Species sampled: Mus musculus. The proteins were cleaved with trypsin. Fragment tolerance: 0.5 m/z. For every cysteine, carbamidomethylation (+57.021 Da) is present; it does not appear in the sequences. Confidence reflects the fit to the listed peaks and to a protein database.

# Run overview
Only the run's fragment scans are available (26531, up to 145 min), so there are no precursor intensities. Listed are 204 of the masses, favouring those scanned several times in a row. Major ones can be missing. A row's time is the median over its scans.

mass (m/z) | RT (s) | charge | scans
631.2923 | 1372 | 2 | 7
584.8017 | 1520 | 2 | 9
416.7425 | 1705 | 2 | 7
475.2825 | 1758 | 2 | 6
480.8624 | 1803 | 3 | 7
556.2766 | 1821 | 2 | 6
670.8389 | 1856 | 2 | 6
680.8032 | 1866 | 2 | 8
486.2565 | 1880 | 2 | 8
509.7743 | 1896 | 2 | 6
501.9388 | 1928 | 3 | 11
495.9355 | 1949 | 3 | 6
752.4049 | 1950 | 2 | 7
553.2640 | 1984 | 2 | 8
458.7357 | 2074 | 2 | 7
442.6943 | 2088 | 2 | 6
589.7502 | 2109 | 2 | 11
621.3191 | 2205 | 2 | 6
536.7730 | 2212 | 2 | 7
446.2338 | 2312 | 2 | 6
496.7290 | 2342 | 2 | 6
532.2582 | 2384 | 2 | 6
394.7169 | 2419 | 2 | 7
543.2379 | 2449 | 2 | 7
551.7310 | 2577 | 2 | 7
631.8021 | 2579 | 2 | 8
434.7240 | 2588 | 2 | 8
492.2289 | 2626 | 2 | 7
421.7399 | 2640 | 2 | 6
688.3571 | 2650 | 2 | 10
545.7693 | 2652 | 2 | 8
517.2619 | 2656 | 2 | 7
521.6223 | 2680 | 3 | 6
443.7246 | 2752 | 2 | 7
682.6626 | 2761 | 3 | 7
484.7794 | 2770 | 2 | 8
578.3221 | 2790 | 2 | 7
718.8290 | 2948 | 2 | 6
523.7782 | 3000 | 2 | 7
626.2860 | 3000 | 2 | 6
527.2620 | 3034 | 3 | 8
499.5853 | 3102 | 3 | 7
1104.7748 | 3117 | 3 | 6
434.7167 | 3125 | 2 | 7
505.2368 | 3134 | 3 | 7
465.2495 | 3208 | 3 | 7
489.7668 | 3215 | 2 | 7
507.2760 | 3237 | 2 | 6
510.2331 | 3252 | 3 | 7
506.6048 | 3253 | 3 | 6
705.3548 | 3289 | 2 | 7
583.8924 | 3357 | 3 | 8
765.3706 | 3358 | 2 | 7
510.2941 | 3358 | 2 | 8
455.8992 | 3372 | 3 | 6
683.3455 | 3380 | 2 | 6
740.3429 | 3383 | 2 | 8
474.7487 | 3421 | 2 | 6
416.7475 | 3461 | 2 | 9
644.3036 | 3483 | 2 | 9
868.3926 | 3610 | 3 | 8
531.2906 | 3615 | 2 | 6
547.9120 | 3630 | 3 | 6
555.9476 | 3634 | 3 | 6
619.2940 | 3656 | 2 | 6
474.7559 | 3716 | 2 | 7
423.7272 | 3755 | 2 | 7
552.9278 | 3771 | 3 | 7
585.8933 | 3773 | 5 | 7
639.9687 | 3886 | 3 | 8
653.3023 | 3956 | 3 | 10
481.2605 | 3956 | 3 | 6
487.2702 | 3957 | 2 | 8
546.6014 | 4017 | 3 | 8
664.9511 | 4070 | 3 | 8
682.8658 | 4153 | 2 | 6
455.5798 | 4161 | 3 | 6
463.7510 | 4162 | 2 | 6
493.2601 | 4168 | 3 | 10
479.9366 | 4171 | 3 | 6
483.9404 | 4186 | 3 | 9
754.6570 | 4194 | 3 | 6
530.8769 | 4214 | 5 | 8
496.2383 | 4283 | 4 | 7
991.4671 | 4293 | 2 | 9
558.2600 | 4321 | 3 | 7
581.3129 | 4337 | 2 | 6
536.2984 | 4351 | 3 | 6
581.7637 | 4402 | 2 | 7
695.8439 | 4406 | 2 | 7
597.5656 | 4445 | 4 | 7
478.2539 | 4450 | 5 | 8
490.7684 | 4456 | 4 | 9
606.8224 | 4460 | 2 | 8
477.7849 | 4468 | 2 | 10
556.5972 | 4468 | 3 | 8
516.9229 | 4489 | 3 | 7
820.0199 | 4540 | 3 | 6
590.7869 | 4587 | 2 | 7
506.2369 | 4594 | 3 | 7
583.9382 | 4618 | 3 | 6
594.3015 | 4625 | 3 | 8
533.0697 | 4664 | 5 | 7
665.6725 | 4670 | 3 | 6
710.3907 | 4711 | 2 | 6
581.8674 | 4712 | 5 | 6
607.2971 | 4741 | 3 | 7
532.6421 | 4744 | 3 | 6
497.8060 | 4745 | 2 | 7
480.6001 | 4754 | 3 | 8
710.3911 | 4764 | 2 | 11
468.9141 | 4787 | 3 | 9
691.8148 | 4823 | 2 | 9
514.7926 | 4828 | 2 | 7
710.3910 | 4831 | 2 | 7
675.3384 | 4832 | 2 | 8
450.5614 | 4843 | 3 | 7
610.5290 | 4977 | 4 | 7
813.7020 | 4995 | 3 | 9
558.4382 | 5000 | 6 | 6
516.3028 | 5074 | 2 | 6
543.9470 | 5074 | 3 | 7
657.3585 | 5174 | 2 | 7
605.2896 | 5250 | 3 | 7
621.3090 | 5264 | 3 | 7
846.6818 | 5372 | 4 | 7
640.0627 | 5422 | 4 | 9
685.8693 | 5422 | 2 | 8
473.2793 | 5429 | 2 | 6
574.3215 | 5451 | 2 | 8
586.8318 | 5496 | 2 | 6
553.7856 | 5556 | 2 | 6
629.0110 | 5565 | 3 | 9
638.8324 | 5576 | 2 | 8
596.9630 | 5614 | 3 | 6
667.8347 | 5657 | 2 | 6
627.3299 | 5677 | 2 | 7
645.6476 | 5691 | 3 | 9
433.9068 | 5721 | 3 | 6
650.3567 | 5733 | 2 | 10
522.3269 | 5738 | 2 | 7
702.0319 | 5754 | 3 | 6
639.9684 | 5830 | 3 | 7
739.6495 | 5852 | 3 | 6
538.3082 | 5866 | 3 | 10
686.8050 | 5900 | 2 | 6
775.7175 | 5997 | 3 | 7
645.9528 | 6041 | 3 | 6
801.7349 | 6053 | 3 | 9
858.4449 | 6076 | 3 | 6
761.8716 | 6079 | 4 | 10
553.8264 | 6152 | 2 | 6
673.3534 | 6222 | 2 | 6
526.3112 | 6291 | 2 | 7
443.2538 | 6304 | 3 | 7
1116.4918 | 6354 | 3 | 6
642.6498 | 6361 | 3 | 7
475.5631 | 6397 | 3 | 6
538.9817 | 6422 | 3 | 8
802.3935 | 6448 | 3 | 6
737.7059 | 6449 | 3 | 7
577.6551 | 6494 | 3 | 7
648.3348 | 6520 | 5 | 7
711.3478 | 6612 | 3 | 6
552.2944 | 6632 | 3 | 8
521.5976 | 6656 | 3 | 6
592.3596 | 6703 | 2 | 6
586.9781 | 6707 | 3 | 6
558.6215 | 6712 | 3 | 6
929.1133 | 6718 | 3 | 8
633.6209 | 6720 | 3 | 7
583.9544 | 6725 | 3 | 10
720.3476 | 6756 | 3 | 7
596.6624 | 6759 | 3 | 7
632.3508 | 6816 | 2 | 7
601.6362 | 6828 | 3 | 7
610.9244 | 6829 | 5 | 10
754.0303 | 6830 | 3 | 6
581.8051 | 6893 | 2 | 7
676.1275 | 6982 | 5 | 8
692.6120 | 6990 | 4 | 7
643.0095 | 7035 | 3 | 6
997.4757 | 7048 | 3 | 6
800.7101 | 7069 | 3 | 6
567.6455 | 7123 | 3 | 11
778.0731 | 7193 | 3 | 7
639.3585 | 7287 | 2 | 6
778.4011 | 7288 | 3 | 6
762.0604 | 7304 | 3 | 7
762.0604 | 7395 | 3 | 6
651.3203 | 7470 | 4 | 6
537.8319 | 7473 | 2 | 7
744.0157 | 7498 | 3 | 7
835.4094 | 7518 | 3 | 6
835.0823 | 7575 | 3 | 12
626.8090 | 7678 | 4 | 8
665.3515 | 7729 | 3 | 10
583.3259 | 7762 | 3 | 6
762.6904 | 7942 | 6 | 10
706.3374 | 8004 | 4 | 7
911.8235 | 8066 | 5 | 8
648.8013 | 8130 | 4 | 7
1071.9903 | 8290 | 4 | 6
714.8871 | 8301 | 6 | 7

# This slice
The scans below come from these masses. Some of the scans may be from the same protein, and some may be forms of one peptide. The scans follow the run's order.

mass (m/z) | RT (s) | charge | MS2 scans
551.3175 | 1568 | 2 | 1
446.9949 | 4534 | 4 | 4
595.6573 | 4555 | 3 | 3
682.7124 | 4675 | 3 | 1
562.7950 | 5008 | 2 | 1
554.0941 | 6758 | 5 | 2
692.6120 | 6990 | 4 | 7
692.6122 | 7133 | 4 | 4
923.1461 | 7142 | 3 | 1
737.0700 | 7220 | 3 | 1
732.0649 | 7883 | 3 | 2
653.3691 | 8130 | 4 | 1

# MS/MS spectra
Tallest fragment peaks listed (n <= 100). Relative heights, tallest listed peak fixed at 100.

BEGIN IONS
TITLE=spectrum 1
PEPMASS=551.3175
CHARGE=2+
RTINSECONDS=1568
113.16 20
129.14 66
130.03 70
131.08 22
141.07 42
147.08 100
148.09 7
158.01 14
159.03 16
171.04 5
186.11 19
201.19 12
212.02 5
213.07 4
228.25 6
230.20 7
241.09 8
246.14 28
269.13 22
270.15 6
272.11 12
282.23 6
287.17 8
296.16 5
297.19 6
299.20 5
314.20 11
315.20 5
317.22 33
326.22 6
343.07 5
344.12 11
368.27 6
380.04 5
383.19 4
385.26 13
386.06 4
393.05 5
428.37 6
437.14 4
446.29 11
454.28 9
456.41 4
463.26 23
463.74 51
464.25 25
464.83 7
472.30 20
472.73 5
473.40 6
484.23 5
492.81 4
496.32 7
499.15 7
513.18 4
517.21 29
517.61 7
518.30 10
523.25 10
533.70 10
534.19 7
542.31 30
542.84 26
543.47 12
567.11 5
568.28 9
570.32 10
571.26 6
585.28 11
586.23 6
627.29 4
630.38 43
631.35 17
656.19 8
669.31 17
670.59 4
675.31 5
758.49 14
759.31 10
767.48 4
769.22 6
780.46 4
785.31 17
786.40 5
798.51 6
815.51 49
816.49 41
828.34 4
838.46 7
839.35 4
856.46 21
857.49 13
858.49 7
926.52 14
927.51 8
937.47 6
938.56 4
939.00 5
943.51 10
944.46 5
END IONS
Matched peaks: {"y1": 147.08, "y1-NH3": 130.03, "y1-H2O": 129.14, "y8": 815.51, "y6": 630.38, "b2-H2O": 141.07, "y3": 317.22, "precursor-H2O 2+": 542.31, "y5": 517.21, "y2": 246.14, "b3-H2O": 269.13, "b9": 856.46, "b5 or y9 2+": 472.30, "y6 13C": 631.35, "b8": 785.31, "b2": 159.03, "y9-NH3": 926.52, "y7": 758.49, "b9 13C": 857.49, "y4": 446.29, "b6": 585.28, "b4": 344.12, "y9": 943.51, "b6-NH3": 568.28, "b5-H2O": 454.28, "b3": 287.17, "b9-H2O": 838.46, "b4-H2O": 326.22, "b10-H2O": 937.47, "y8-NH3": 798.51, "y9 13C": 944.46, "b8 13C": 786.40, "y3-H2O": 299.20, "b8-H2O": 767.48}
Proposed peptide: GTQGKIAEAVK
Certainty: secure
Source protein: Alpha-1-antitrypsin 1-1 (Serpina1a, P07758)

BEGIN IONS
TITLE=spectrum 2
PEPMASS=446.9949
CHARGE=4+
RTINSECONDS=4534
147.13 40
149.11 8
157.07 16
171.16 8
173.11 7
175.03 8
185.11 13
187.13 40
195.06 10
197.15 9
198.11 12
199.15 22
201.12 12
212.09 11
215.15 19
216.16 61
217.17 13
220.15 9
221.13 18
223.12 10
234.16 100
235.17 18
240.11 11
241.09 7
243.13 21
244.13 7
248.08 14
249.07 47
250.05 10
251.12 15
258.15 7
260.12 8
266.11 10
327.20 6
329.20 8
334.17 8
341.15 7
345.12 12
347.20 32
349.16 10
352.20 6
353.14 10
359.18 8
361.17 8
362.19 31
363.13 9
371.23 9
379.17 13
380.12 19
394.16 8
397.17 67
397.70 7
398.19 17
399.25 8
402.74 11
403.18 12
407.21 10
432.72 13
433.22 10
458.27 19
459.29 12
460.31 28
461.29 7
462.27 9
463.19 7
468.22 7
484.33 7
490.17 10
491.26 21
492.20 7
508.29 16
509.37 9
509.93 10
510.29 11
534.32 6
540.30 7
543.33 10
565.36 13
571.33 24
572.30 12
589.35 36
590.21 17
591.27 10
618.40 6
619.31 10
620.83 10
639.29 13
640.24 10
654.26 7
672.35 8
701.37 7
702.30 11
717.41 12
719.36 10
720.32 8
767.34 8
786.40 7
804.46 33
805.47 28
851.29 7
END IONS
Matched peaks: {"y2": 234.16, "b3": 397.17, "y2-H2O": 216.16, "y1": 147.13, "y5": 589.35, "y7": 804.46, "y3": 347.20, "y4": 460.31, "y5-H2O": 571.33, "b3 2+": 199.15, "b8 2+": 491.26, "b3-NH3": 380.12, "y5 13C": 590.21, "b5": 639.29, "b3-H2O": 379.17, "y6": 717.41, "y7 2+": 402.74, "b4": 510.29, "y9 2+": 509.93, "b6": 767.34, "b2": 260.12, "y3-H2O": 329.20, "y6 2+": 359.18, "y4 13C": 461.29}
Proposed peptide: MQHLEQTLSKELISK
Certainty: secure
Source protein: Alpha-1-antitrypsin 1-1 (Serpina1a, P07758) (or a close relative)

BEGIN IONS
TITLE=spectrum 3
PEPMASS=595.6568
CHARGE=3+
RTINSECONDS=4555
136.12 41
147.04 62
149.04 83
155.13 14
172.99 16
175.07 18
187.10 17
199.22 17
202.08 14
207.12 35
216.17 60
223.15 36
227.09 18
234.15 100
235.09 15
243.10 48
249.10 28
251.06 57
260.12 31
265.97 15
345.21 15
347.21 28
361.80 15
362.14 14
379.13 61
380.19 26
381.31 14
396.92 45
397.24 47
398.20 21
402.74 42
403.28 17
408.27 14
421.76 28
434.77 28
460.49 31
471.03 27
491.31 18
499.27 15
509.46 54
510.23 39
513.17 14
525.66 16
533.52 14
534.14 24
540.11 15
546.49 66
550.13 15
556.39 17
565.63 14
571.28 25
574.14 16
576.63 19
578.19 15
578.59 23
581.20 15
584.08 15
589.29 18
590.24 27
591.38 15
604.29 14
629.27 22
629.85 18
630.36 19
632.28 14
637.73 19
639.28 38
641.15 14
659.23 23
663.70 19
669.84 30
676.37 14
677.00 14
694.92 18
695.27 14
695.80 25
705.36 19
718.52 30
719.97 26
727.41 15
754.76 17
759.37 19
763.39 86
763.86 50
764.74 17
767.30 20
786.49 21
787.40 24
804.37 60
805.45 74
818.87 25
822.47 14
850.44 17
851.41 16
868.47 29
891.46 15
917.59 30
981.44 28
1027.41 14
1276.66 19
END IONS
Same neutral mass as scan 2, at another charge and at about the same time. Shared peaks include scan 2's b8 2+, y1, y2, y3, y4, y5, y7 and y7 2+.
Matched peaks: {"y2": 234.15, "y13 2+": 763.39, "y1": 147.04, "b3-H2O": 379.13, "y7": 804.37, "y13 3+": 509.46, "b2-NH3": 243.10, "b3": 397.24, "y7 2+": 402.74, "b5": 639.28, "b2": 260.12, "y4": 460.49, "y8": 917.59, "b7": 868.47, "b8": 981.44, "y3": 347.21, "b7 2+": 434.77, "b12 2+": 719.97, "b6": 767.30, "b8 2+": 491.31, "y12 2+": 694.92, "y5": 589.29, "b3 2+": 199.22, "y10 2+": 574.14}
Proposed peptide: MQHLEQTLSKELISK
Certainty: secure
Source protein: Alpha-1-antitrypsin 1-1 (Serpina1a, P07758) (or a close relative)

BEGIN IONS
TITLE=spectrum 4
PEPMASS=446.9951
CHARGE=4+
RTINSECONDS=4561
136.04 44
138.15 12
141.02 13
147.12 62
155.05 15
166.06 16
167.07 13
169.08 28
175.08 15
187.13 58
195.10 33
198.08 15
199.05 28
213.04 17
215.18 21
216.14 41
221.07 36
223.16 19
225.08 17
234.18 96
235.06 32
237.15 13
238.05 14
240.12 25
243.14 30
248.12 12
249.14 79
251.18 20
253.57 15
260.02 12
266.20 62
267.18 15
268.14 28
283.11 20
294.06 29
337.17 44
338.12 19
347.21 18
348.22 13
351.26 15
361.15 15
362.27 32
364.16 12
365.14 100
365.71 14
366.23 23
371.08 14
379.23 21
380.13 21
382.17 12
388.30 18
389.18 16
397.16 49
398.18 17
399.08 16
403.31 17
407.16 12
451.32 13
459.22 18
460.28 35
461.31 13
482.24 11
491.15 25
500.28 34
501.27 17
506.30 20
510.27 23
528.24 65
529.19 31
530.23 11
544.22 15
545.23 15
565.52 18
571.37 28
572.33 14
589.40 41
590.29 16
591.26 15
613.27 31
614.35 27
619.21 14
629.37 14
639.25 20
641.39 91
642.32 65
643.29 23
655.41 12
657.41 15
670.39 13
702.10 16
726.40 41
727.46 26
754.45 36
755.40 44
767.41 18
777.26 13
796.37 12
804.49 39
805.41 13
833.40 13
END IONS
Same precursor as scan 2 and at about the same time. Shared peaks include that scan's b4, b5, y1, y2, y3, y4, y5 and y7.
Matched peaks: {"y2": 234.18, "y1": 147.12, "b3": 397.16, "y5": 589.40, "y7": 804.49, "y4": 460.28, "y5-H2O": 571.37, "b3 2+": 199.05, "b4": 510.27, "b3-NH3": 380.13, "b5": 639.25, "b6 or b13-H2O 2+": 767.41, "y3": 347.21, "b3 13C": 398.18, "y5 13C": 590.29, "y4 13C": 461.31, "y7 13C": 805.41, "b2": 260.02}
Proposed peptide: MQHLEQTLSKELISK
Certainty: secure
Source protein: Alpha-1-antitrypsin 1-1 (Serpina1a, P07758) (or a close relative)

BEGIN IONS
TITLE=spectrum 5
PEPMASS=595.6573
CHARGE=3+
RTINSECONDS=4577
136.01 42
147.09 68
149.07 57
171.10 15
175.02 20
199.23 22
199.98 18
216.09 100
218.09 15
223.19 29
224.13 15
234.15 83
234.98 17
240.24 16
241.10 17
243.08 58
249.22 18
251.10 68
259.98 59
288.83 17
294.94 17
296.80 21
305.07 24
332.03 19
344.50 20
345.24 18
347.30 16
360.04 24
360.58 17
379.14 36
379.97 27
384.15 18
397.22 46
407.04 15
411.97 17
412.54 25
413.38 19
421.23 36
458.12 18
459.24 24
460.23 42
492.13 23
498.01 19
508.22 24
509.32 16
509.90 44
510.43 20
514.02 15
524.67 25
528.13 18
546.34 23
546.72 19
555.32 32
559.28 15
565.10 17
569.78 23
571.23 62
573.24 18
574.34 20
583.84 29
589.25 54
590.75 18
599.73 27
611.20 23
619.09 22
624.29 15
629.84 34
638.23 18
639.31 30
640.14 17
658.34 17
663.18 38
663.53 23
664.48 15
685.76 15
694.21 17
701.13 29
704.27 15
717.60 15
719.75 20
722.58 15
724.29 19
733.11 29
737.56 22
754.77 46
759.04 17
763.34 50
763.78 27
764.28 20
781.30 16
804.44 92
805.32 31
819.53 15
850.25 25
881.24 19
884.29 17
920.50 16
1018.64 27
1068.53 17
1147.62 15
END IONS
Same neutral mass as scan 2, at another charge. Recurring here: that scan's y1, y2, y3, y4, y5, y6, y7 and y9 2+.
Matched peaks: {"y7": 804.44, "y2": 234.15, "y1": 147.09, "b2": 259.98, "y5": 589.25, "y13 2+": 763.34, "b3": 397.22, "y9 2+": 509.90, "y4": 460.23, "b11 2+": 663.18, "b3-H2O": 379.14, "y7 13C": 805.32, "b5": 639.31, "y9": 1018.64, "y8 2+": 459.24, "b3 2+": 199.23, "b12 2+": 719.75, "y11 2+": 638.23, "b6 2+": 384.15, "b9": 1068.53, "b5 13C": 640.14, "y3": 347.30, "y6": 717.60}
Proposed peptide: MQHLEQTLSKELISK
Certainty: secure
Source protein: Alpha-1-antitrypsin 1-1 (Serpina1a, P07758) (or a close relative)

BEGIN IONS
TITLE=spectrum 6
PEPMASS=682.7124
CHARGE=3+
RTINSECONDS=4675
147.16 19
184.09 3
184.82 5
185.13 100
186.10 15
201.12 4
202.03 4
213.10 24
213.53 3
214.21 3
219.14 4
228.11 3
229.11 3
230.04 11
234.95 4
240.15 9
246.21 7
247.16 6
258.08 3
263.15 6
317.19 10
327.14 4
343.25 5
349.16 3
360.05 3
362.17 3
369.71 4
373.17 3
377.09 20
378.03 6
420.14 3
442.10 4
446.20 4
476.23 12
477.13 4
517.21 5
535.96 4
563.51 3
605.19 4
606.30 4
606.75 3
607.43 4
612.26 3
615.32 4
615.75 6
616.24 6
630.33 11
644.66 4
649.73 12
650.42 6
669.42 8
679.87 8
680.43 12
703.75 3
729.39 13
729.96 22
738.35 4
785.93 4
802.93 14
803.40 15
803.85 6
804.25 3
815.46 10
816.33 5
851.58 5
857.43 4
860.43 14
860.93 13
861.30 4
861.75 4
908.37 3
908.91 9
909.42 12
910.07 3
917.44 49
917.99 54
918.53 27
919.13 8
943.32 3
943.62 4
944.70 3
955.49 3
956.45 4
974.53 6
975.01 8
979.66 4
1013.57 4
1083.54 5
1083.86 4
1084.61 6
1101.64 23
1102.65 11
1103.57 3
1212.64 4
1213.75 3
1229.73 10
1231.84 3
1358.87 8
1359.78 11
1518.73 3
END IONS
Against scan 1, this peptide measures about 944.49 Da heavier. Shared peaks include scan 1's y1, y2, y3, y4, y5, y6, y8 and y9.
Matched peaks: {"a2": 185.13, "y17 2+": 917.44, "b2": 213.10, "y11": 1101.64, "y1": 147.16, "y15 2+": 803.40, "y16 2+": 860.43, "y14 2+": 729.39, "y18 3+": 649.73, "y11 13C": 1102.65, "y6": 630.33, "y3": 317.19, "y12": 1229.73, "y8": 815.46, "y13": 1358.87, "y13 2+": 679.87, "y2": 246.21, "y11-NH3": 1084.61, "y5": 517.21, "y8 13C": 816.33, "b3": 327.14, "y12 2+": 615.32, "y4": 446.20, "y9": 943.62, "y12-NH3": 1212.64, "y12-NH3 13C": 1213.75, "y9 13C": 944.70}
Proposed peptide: VINDFVEKGTQGKIAEAVK
Certainty: secure
Source protein: Alpha-1-antitrypsin 1-1 (Serpina1a, P07758)

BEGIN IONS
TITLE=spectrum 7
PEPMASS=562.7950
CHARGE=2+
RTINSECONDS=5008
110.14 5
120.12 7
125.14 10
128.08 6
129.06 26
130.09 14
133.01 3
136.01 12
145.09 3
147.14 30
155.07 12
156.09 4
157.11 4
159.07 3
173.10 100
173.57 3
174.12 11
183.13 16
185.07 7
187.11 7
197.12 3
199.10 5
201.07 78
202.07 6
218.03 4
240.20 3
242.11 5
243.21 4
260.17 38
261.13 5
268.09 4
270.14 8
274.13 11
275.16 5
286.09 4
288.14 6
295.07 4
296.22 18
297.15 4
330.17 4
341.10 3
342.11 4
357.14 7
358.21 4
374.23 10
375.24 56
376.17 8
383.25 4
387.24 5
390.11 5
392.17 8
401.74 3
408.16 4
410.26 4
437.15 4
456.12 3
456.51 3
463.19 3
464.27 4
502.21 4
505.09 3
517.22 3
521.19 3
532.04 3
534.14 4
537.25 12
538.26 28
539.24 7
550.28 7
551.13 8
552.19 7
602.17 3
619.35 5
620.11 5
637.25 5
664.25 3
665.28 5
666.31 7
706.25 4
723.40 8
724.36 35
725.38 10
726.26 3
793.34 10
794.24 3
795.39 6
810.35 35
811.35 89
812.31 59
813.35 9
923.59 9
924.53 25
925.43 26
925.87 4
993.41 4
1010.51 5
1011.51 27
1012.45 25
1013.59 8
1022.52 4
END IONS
Matched peaks: {"a2": 173.10, "y7": 811.35, "b2": 201.07, "y7 13C": 812.31, "y3": 375.24, "y2": 260.17, "y6": 724.36, "y1": 147.14, "y4": 538.26, "y9": 1011.51, "y1-H2O": 129.06, "y8": 924.53, "b3-H2O": 296.22, "b2-H2O": 183.13, "immonium Y": 136.01, "y6 13C": 725.38, "y7-H2O": 793.34, "y3 13C": 376.17, "y4 13C": 539.24, "b4-H2O": 383.25, "y7-H2O 13C": 794.24}
Proposed peptide: LSISGEYN[+0.9840]LK
Certainty: secure
Source protein: Alpha-1-antitrypsin 1-1 (Serpina1a, P07758) (or a close relative)

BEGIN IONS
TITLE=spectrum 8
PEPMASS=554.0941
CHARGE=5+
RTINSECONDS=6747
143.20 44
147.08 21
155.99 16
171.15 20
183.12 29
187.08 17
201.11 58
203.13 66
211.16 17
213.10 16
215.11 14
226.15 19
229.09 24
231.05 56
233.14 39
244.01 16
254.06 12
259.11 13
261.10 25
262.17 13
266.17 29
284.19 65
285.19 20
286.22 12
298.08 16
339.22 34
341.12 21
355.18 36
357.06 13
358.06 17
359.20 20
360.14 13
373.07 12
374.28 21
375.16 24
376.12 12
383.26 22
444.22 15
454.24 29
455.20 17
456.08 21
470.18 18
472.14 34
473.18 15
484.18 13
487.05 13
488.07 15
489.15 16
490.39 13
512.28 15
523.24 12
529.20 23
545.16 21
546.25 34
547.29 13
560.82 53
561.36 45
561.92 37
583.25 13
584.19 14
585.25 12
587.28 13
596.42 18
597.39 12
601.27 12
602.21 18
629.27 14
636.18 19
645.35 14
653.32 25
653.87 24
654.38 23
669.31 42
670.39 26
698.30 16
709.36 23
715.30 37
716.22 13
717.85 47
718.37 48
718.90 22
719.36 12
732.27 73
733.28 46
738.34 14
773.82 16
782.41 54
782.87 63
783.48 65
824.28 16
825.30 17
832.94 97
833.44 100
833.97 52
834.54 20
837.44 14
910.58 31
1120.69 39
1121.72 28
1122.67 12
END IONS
Matched peaks: {"y15 2+": 833.44, "b7": 732.27, "y2": 284.19, "y14 2+": 782.87, "y7": 782.41, "y10 2+": 560.82, "y13 2+": 718.37, "y6": 669.31, "a2": 233.14, "y10": 1120.69, "b7-NH3": 715.30, "b5": 546.25, "y8": 910.58, "y2-H2O": 266.17, "y4": 454.24, "y10 13C": 1121.72, "b2": 261.10, "b3": 375.16, "b5-NH3": 529.20, "y3": 383.26, "y1": 147.08, "b4": 489.15, "b5 13C": 547.29, "b7-NH3 13C": 716.22}
Proposed peptide: IFNNGADLSGITEENAPLKLSQAVHK
Certainty: secure
Source protein: Alpha-1-antitrypsin 1-1 (Serpina1a, P07758) (or a close relative)

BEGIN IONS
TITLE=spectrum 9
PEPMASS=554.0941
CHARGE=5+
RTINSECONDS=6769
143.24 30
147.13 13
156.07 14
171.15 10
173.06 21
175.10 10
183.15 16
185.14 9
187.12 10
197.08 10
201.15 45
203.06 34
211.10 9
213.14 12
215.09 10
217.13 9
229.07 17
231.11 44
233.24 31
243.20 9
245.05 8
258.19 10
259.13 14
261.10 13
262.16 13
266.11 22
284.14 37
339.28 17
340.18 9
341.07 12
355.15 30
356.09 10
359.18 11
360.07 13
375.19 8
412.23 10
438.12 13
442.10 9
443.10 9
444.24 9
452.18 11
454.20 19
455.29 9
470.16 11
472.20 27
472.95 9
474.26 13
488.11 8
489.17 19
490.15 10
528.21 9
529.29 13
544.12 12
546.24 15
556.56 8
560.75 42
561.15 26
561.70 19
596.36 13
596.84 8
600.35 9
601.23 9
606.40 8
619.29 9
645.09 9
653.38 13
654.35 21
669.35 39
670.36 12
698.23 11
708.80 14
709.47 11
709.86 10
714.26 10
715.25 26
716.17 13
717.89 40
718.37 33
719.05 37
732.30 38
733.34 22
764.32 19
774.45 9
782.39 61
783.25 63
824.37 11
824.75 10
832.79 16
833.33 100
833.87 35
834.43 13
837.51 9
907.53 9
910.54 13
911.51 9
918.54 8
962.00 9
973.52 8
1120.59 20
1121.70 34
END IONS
The same precursor as scan 8 and at about the same time. Shared peaks include that scan's y4, y6, y7, y8, y10, y10 2+, y13 2+ and y15 2+.
Matched peaks: {"y15 2+": 833.33, "y7": 782.39, "y10 2+": 560.75, "y13 2+": 717.89, "y6": 669.35, "b7": 732.30, "y2": 284.14, "a2": 233.24, "b4-NH3": 472.20, "b7 13C": 733.34, "y10": 1120.59, "b4": 489.17, "y4": 454.20, "b5": 546.24, "y1": 147.13, "b2": 261.10, "y8": 910.54, "y6 13C": 670.36, "b7-H2O": 714.26, "y8 13C": 911.51, "b5-H2O": 528.21, "b3": 375.19}
Proposed peptide: IFNNGADLSGITEENAPLKLSQAVHK
Certainty: secure
Source protein: Alpha-1-antitrypsin 1-1 (Serpina1a, P07758) (or a close relative)

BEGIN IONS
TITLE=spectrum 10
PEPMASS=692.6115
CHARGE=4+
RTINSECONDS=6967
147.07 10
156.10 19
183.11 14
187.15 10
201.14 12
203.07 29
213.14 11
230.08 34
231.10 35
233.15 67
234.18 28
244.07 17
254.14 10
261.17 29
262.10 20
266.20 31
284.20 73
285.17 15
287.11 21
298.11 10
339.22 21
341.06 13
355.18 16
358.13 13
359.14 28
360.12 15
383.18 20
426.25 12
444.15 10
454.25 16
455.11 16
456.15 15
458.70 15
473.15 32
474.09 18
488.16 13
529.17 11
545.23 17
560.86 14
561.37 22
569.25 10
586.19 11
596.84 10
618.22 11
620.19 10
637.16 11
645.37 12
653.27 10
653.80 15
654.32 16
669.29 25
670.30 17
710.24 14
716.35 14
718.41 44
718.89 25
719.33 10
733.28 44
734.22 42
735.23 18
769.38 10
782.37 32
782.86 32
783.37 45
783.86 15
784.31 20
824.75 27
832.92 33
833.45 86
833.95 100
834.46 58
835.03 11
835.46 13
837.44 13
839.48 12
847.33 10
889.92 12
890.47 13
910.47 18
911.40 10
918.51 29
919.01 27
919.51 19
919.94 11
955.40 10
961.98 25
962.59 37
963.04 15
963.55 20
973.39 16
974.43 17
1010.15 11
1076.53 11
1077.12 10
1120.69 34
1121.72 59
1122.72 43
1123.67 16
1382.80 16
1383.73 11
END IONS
Compared with scan 8, this peptide measures about 0.98 Da heavier. Shared peaks include that scan's b2, y1, y2, y3, y4, y13 2+, y14 2+ and y15 2+.
Matched peaks: {"y15 2+": 833.45, "y2": 284.20, "a2": 233.15, "y10": 1121.72, "y7": 783.37, "y13 2+": 718.41, "y10 13C": 1122.72, "y14 2+": 782.86, "y2-H2O": 266.20, "b2": 261.17, "y17 2+": 918.51, "y18 2+": 961.98, "y3": 383.18, "y4": 454.25, "y16 2+": 889.92, "y1": 147.07}
Proposed peptide: IFNNGADLSGITEENAPLKLSQ[+0.9840]AVHK
Certainty: favoured
Other contenders: IFNNGADLSGITEEN[+0.9840]APLKLSQAVHK, outside chance
Source protein: Alpha-1-antitrypsin 1-1 (Serpina1a, P07758) (or a close relative)

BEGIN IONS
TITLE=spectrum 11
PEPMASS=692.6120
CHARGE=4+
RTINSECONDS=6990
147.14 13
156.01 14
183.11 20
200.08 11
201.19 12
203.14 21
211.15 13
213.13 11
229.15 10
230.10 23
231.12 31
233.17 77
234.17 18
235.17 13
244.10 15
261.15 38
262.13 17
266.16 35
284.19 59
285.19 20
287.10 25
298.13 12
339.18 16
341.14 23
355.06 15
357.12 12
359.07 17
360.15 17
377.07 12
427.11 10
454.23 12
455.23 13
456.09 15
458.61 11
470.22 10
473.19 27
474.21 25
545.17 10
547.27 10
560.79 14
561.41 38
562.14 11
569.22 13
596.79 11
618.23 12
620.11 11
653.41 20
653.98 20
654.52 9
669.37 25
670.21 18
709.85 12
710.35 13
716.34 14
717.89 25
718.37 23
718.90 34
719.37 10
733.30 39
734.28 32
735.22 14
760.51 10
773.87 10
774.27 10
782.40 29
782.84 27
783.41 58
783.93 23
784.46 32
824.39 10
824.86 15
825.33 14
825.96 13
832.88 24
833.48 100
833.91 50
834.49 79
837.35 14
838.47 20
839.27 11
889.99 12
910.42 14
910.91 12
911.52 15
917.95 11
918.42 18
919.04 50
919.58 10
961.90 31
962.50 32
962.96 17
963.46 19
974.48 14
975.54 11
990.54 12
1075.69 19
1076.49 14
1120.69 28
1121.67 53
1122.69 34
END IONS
Compared with scan 8, the neutral mass is about 0.98 Da heavier. Shared peaks include scan 8's b2, y1, y2, y4, y6, y10 and y13 2+.
Matched peaks: {"a2": 233.17, "y2": 284.19, "b7": 733.30, "b2": 261.15, "y2-H2O": 266.16, "a10": 962.50, "y18 2+": 961.90, "y7 or y14 2+": 782.40, "y10": 1120.69, "y6": 669.37, "y13 2+": 717.89, "y15 2+": 832.88, "y20 2+": 1075.69, "y1": 147.14, "b6": 618.23, "b10": 990.54, "y4": 454.23, "y17 2+": 917.95, "b5": 547.27}
Proposed peptide: IFNN[+0.9840]GADLSGITEENAPLKLSQAVHK
Certainty: probable
Other contenders: IFN[+0.9840]NGADLSGITEENAPLKLSQAVHK, outside chance
Source protein: Alpha-1-antitrypsin 1-1 (Serpina1a, P07758) (or a close relative)

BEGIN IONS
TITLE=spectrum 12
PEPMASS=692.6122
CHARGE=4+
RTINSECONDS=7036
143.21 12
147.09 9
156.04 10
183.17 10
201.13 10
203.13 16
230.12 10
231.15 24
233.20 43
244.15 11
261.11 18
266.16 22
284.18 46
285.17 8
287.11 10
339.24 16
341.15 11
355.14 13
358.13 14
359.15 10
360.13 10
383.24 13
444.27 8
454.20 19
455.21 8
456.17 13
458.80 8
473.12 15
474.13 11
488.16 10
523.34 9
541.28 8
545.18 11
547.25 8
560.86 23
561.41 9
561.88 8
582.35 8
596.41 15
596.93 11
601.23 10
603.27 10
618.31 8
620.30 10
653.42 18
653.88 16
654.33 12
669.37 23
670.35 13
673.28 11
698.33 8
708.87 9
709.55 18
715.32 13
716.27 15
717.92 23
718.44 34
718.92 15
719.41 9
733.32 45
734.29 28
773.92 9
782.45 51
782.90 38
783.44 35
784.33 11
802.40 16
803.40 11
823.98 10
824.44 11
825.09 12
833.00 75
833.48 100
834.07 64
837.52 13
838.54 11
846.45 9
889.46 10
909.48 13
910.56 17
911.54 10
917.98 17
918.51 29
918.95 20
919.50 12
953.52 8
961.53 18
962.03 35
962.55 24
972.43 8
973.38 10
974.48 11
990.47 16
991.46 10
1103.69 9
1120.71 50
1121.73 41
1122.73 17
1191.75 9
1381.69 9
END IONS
Same precursor as scan 11. Recurring here: that scan's y2, y4, y6, y10, y13 2+, y15 2+, y17 2+ and y18 2+.
Matched peaks: {"y15 2+": 833.00, "y7": 782.45, "y10": 1120.71, "y2": 284.18, "b7": 733.32, "a2": 233.20, "y10 13C": 1121.73, "y14 2+": 782.90, "y6": 669.37, "y10 2+": 560.86, "y13 2+": 717.92, "y2-H2O": 266.16, "y4": 454.20, "b2": 261.11, "y12 2+": 653.42, "y18 2+": 961.53, "y17 2+": 917.98, "y8": 910.56, "b10": 990.47, "b7-NH3": 716.27, "y11 2+": 596.41, "b7-H2O": 715.32, "y6 13C": 670.35, "y3": 383.24, "b6-NH3": 601.23, "b10-NH3": 973.38, "b10 13C": 991.46, "y8 13C": 911.54, "y16 2+": 889.46, "b8": 846.45, "y10-NH3 or b11": 1103.69, "y1": 147.09, "y11": 1191.75, "b10-H2O": 972.43, "b5": 547.25, "y5": 582.35, "b6": 618.31}
Proposed peptide: IFNN[+0.9840]GADLSGITEENAPLKLSQAVHK
Certainty: favoured
Other contenders: IFN[+0.9840]NGADLSGITEENAPLKLSQAVHK, outside chance
Source protein: Alpha-1-antitrypsin 1-1 (Serpina1a, P07758) (or a close relative)

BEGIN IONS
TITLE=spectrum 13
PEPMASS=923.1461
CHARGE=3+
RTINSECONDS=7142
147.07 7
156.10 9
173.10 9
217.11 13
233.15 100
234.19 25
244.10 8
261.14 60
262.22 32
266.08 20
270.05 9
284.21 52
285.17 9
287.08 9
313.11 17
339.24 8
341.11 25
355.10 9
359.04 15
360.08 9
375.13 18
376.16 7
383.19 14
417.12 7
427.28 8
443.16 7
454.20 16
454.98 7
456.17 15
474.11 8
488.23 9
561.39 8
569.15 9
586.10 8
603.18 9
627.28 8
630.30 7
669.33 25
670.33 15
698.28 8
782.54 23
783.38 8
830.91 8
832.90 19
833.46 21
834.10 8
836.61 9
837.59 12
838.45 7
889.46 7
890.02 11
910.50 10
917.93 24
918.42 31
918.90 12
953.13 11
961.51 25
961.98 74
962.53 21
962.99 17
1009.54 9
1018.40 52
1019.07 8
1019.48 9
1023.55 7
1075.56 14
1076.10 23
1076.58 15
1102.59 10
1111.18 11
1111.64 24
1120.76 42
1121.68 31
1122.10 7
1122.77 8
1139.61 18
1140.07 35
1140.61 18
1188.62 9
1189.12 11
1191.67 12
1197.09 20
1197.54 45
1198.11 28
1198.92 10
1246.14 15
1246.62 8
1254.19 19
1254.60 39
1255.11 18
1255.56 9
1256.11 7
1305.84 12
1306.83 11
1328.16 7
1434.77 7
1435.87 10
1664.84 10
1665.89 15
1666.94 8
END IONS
Matched peaks: {"a2": 233.15, "y18 2+": 961.98, "b2": 261.14, "y19 2+": 1018.40, "y2": 284.21, "y23 2+": 1197.54, "y10": 1120.76, "y24 2+": 1254.60, "y22 2+": 1140.07, "y17 2+": 918.42, "y10 13C": 1121.68, "y6": 669.33, "y7 or y14 2+": 782.54, "y15 2+": 832.90, "b3": 375.13, "y4": 454.20, "y20 2+ or a11": 1075.56, "y3": 383.19, "y11": 1191.67, "y12": 1305.84, "y12 13C": 1306.83, "y21 2+": 1111.18, "y15": 1664.84, "y8": 910.50, "y24 3+": 836.61, "y9": 1023.55, "y13": 1434.77, "y25 2+": 1328.16, "y1": 147.07, "y16 2+": 889.46}
Proposed peptide: IFNN[+0.9840]GADLSGITEENAPLKLSQAVHK
Certainty: uncertain
Other contenders: IFNNGADLSGITEEN[+0.9840]APLKLSQAVHK, uncertain
Source protein: Alpha-1-antitrypsin 1-1 (Serpina1a, P07758) (or a close relative)

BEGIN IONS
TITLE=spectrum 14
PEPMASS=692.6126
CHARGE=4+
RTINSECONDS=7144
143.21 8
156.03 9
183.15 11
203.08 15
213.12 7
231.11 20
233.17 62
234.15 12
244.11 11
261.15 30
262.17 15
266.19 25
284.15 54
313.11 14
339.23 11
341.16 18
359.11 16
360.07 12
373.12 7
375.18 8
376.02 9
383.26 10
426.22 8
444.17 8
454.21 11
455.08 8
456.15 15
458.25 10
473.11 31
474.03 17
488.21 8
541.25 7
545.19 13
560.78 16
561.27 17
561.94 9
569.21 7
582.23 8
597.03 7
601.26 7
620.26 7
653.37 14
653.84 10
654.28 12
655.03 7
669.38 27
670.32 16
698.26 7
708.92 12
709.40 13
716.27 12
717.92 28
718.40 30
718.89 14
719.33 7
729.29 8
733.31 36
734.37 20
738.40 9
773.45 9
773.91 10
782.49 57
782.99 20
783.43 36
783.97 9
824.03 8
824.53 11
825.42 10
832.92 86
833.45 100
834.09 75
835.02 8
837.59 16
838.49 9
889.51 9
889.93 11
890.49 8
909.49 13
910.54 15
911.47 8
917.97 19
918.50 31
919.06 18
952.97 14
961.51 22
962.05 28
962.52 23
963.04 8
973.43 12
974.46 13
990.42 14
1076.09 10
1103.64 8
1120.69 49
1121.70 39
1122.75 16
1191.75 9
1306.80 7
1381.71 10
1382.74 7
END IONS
The same precursor as scan 11, but 3 min later. Recurring here: scan 11's b2, b7, b10, y2, y4, y6, y10 and y18 2+.
Matched peaks: {"y15 2+": 833.45, "a2": 233.17, "y7": 782.49, "y2": 284.15, "y10": 1120.69, "y10 13C": 1121.70, "b7": 733.31, "y17 2+": 918.50, "y13 2+": 718.40, "b2": 261.15, "y6": 669.38, "y2-H2O": 266.19, "y18 2+": 961.51, "b7 13C": 734.37, "y8": 910.54, "b10": 990.42, "y12 2+": 653.37, "b10-NH3": 973.43, "b7-NH3": 716.27, "y4": 454.21, "y3": 383.26, "y11": 1191.75, "y16 2+": 889.51, "b3": 375.18, "y8 13C": 911.47, "y5": 582.23, "b6-NH3": 601.26}
Proposed peptide: IFNN[+0.9840]GADLSGITEENAPLKLSQAVHK
Certainty: favoured
Other contenders: IFN[+0.9840]NGADLSGITEENAPLKLSQAVHK, outside chance
Source protein: Alpha-1-antitrypsin 1-1 (Serpina1a, P07758) (or a close relative)

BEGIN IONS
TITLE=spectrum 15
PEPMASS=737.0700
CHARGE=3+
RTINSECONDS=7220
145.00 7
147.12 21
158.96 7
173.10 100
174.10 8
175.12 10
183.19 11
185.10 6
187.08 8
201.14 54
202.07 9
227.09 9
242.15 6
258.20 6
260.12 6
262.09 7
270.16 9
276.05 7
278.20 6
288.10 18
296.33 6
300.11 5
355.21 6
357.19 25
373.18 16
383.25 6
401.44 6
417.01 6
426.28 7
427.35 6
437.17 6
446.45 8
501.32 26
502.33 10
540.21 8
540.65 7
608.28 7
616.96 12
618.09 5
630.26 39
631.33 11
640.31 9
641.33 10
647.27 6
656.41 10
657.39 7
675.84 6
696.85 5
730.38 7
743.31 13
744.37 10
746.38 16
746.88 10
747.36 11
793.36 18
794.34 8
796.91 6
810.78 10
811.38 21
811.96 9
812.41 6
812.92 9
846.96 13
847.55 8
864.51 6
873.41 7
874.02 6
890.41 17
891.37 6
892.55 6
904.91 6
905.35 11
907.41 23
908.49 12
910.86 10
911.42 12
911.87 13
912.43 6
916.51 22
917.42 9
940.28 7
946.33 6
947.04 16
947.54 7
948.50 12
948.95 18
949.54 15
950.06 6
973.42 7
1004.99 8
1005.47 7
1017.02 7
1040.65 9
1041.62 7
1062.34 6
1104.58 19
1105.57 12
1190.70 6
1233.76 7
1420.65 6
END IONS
Matched peaks: {"a2": 173.10, "b2": 201.14, "y10": 1104.58, "y17 2+": 948.95, "y8": 890.41, "a4": 373.18, "y7": 743.31, "b17 2+": 911.42, "y11 2+": 616.96, "y16 2+": 905.35, "y6": 656.41, "y1": 175.12, "y18 2+": 1004.99, "y13 2+": 730.38, "y2": 276.05, "b8": 864.51, "y8 13C": 891.37, "y2-H2O": 258.20, "b4-H2O": 383.25}
Proposed peptide: LSISGEYNLKTLM[+15.9949]SPLGITR
Certainty: secure
Source protein: Alpha-1-antitrypsin 1-1 (Serpina1a, P07758) (or a close relative)

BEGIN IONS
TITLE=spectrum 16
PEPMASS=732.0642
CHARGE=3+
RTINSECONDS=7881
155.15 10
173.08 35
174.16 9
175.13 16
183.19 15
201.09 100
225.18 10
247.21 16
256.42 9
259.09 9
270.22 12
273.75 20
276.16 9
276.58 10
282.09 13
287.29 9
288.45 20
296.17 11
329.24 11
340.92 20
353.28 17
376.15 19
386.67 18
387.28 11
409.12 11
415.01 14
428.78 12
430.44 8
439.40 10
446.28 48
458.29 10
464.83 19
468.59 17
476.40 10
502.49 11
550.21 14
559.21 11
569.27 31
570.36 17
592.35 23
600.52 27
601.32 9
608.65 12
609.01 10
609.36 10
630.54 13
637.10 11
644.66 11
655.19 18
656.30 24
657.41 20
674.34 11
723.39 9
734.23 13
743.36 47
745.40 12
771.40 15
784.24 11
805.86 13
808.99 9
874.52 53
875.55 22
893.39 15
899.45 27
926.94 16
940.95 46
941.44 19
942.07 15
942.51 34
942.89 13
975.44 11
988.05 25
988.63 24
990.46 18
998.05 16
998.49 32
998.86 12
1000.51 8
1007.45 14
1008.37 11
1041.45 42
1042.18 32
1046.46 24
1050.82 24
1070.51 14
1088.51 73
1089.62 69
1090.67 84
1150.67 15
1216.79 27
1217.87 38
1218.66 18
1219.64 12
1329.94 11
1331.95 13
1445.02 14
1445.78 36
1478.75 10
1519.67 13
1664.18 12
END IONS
Against scan 7, the neutral mass is about 1069.60 Da heavier. The peaks in common include scan 7's b2. Moved by the same mass: scan 7's y1 to 1216.79 (y11 here), y2 to 1329.94 (y12 here).
Matched peaks: {"b2": 201.09, "y10": 1088.51, "y8": 874.52, "y4": 446.28, "y7": 743.36, "y17 2+": 940.95, "y19 2+": 1041.45, "a2": 173.08, "b6-H2O": 569.27, "y11": 1216.79, "y6": 656.30, "y8 13C": 875.55, "y1": 175.13, "b2-H2O": 183.19, "y12": 1329.94, "y5": 559.21, "b3-H2O": 296.17, "b5": 458.29, "y11 2+": 609.01, "y2-NH3": 259.09, "y13 2+": 723.39, "y2": 276.16}
Proposed peptide: LSISGEYN[+0.9840]LKTLMSPLGITR
Certainty: probable
Source protein: Alpha-1-antitrypsin 1-1 (Serpina1a, P07758) (or a close relative)

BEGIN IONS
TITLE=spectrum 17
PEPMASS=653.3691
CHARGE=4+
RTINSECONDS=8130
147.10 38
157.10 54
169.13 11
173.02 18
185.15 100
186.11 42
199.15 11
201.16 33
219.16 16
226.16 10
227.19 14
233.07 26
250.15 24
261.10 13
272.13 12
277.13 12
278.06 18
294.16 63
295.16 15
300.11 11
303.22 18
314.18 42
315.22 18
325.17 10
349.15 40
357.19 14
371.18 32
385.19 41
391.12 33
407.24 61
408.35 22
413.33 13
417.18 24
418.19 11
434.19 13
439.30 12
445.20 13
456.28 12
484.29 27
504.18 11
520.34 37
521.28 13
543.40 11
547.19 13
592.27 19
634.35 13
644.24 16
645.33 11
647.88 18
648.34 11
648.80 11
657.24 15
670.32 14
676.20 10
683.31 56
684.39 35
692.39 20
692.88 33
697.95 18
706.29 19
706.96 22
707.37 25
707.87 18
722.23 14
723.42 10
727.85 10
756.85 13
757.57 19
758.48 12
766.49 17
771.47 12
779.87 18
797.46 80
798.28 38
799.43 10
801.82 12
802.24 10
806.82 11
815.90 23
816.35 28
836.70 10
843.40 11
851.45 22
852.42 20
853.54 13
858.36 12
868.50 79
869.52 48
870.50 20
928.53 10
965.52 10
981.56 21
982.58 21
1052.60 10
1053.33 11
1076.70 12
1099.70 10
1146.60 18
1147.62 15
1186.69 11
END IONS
Matched peaks: {"b2": 185.15, "y6": 797.46, "y7": 868.50, "y2": 294.16, "y3": 407.24, "y5": 683.31, "a2": 157.10, "y7 13C": 869.52, "b3": 314.18, "b4": 385.19, "y6 13C": 798.28, "y1": 147.10, "y4": 520.34, "b5": 484.29, "y7-NH3": 851.45, "y3 13C": 408.35, "y8": 981.56, "b14 2+": 779.87, "a4": 357.19, "y4 13C": 521.28, "a5": 456.28, "y2-NH3": 277.13, "y9": 1052.60}
Proposed peptide: IAEAVKKLDQDTVFALANYILFK
Certainty: secure
Source protein: Alpha-1-antitrypsin 1-1 (Serpina1a, P07758)

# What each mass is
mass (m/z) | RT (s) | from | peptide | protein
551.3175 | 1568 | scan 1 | GTQGKIAEAVK | Serpina1a
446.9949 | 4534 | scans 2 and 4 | MQHLEQTLSKELISK | Serpina1a (or a close relative)
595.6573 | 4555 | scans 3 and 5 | MQHLEQTLSKELISK | Serpina1a (or a close relative)
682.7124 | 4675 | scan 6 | VINDFVEKGTQGKIAEAVK | Serpina1a
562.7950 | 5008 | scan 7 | LSISGEYN[+0.9840]LK | Serpina1a (or a close relative)
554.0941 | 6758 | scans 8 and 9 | IFNNGADLSGITEENAPLKLSQAVHK | Serpina1a (or a close relative)
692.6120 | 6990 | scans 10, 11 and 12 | IFNN[+0.9840]GADLSGITEENAPLKLSQAVHK (site uncertain) | Serpina1a (or a close relative)
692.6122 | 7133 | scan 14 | IFNN[+0.9840]GADLSGITEENAPLKLSQAVHK (site uncertain) | Serpina1a (or a close relative)
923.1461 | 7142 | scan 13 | IFNN[+0.9840]GADLSGITEENAPLKLSQAVHK (site uncertain) | Serpina1a (or a close relative)
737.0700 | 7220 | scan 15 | LSISGEYNLKTLM[+15.9949]SPLGITR | Serpina1a (or a close relative)
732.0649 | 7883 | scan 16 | LSISGEYN[+0.9840]LKTLMSPLGITR | Serpina1a (or a close relative)
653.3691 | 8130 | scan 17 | IAEAVKKLDQDTVFALANYILFK | Serpina1a

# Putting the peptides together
- Scans 1, 2, 3, 4, 5, 6, 7, 8, 9, 10, 11, 12, 13, 14, 15, 16 and 17: 7 peptides of Alpha-1-antitrypsin 1-1 (Serpina1a, P07758). These scans cover residues 174-209, 278-292 and 309-354 of its 413 residues. 4 of the peptides could also come from a close relative.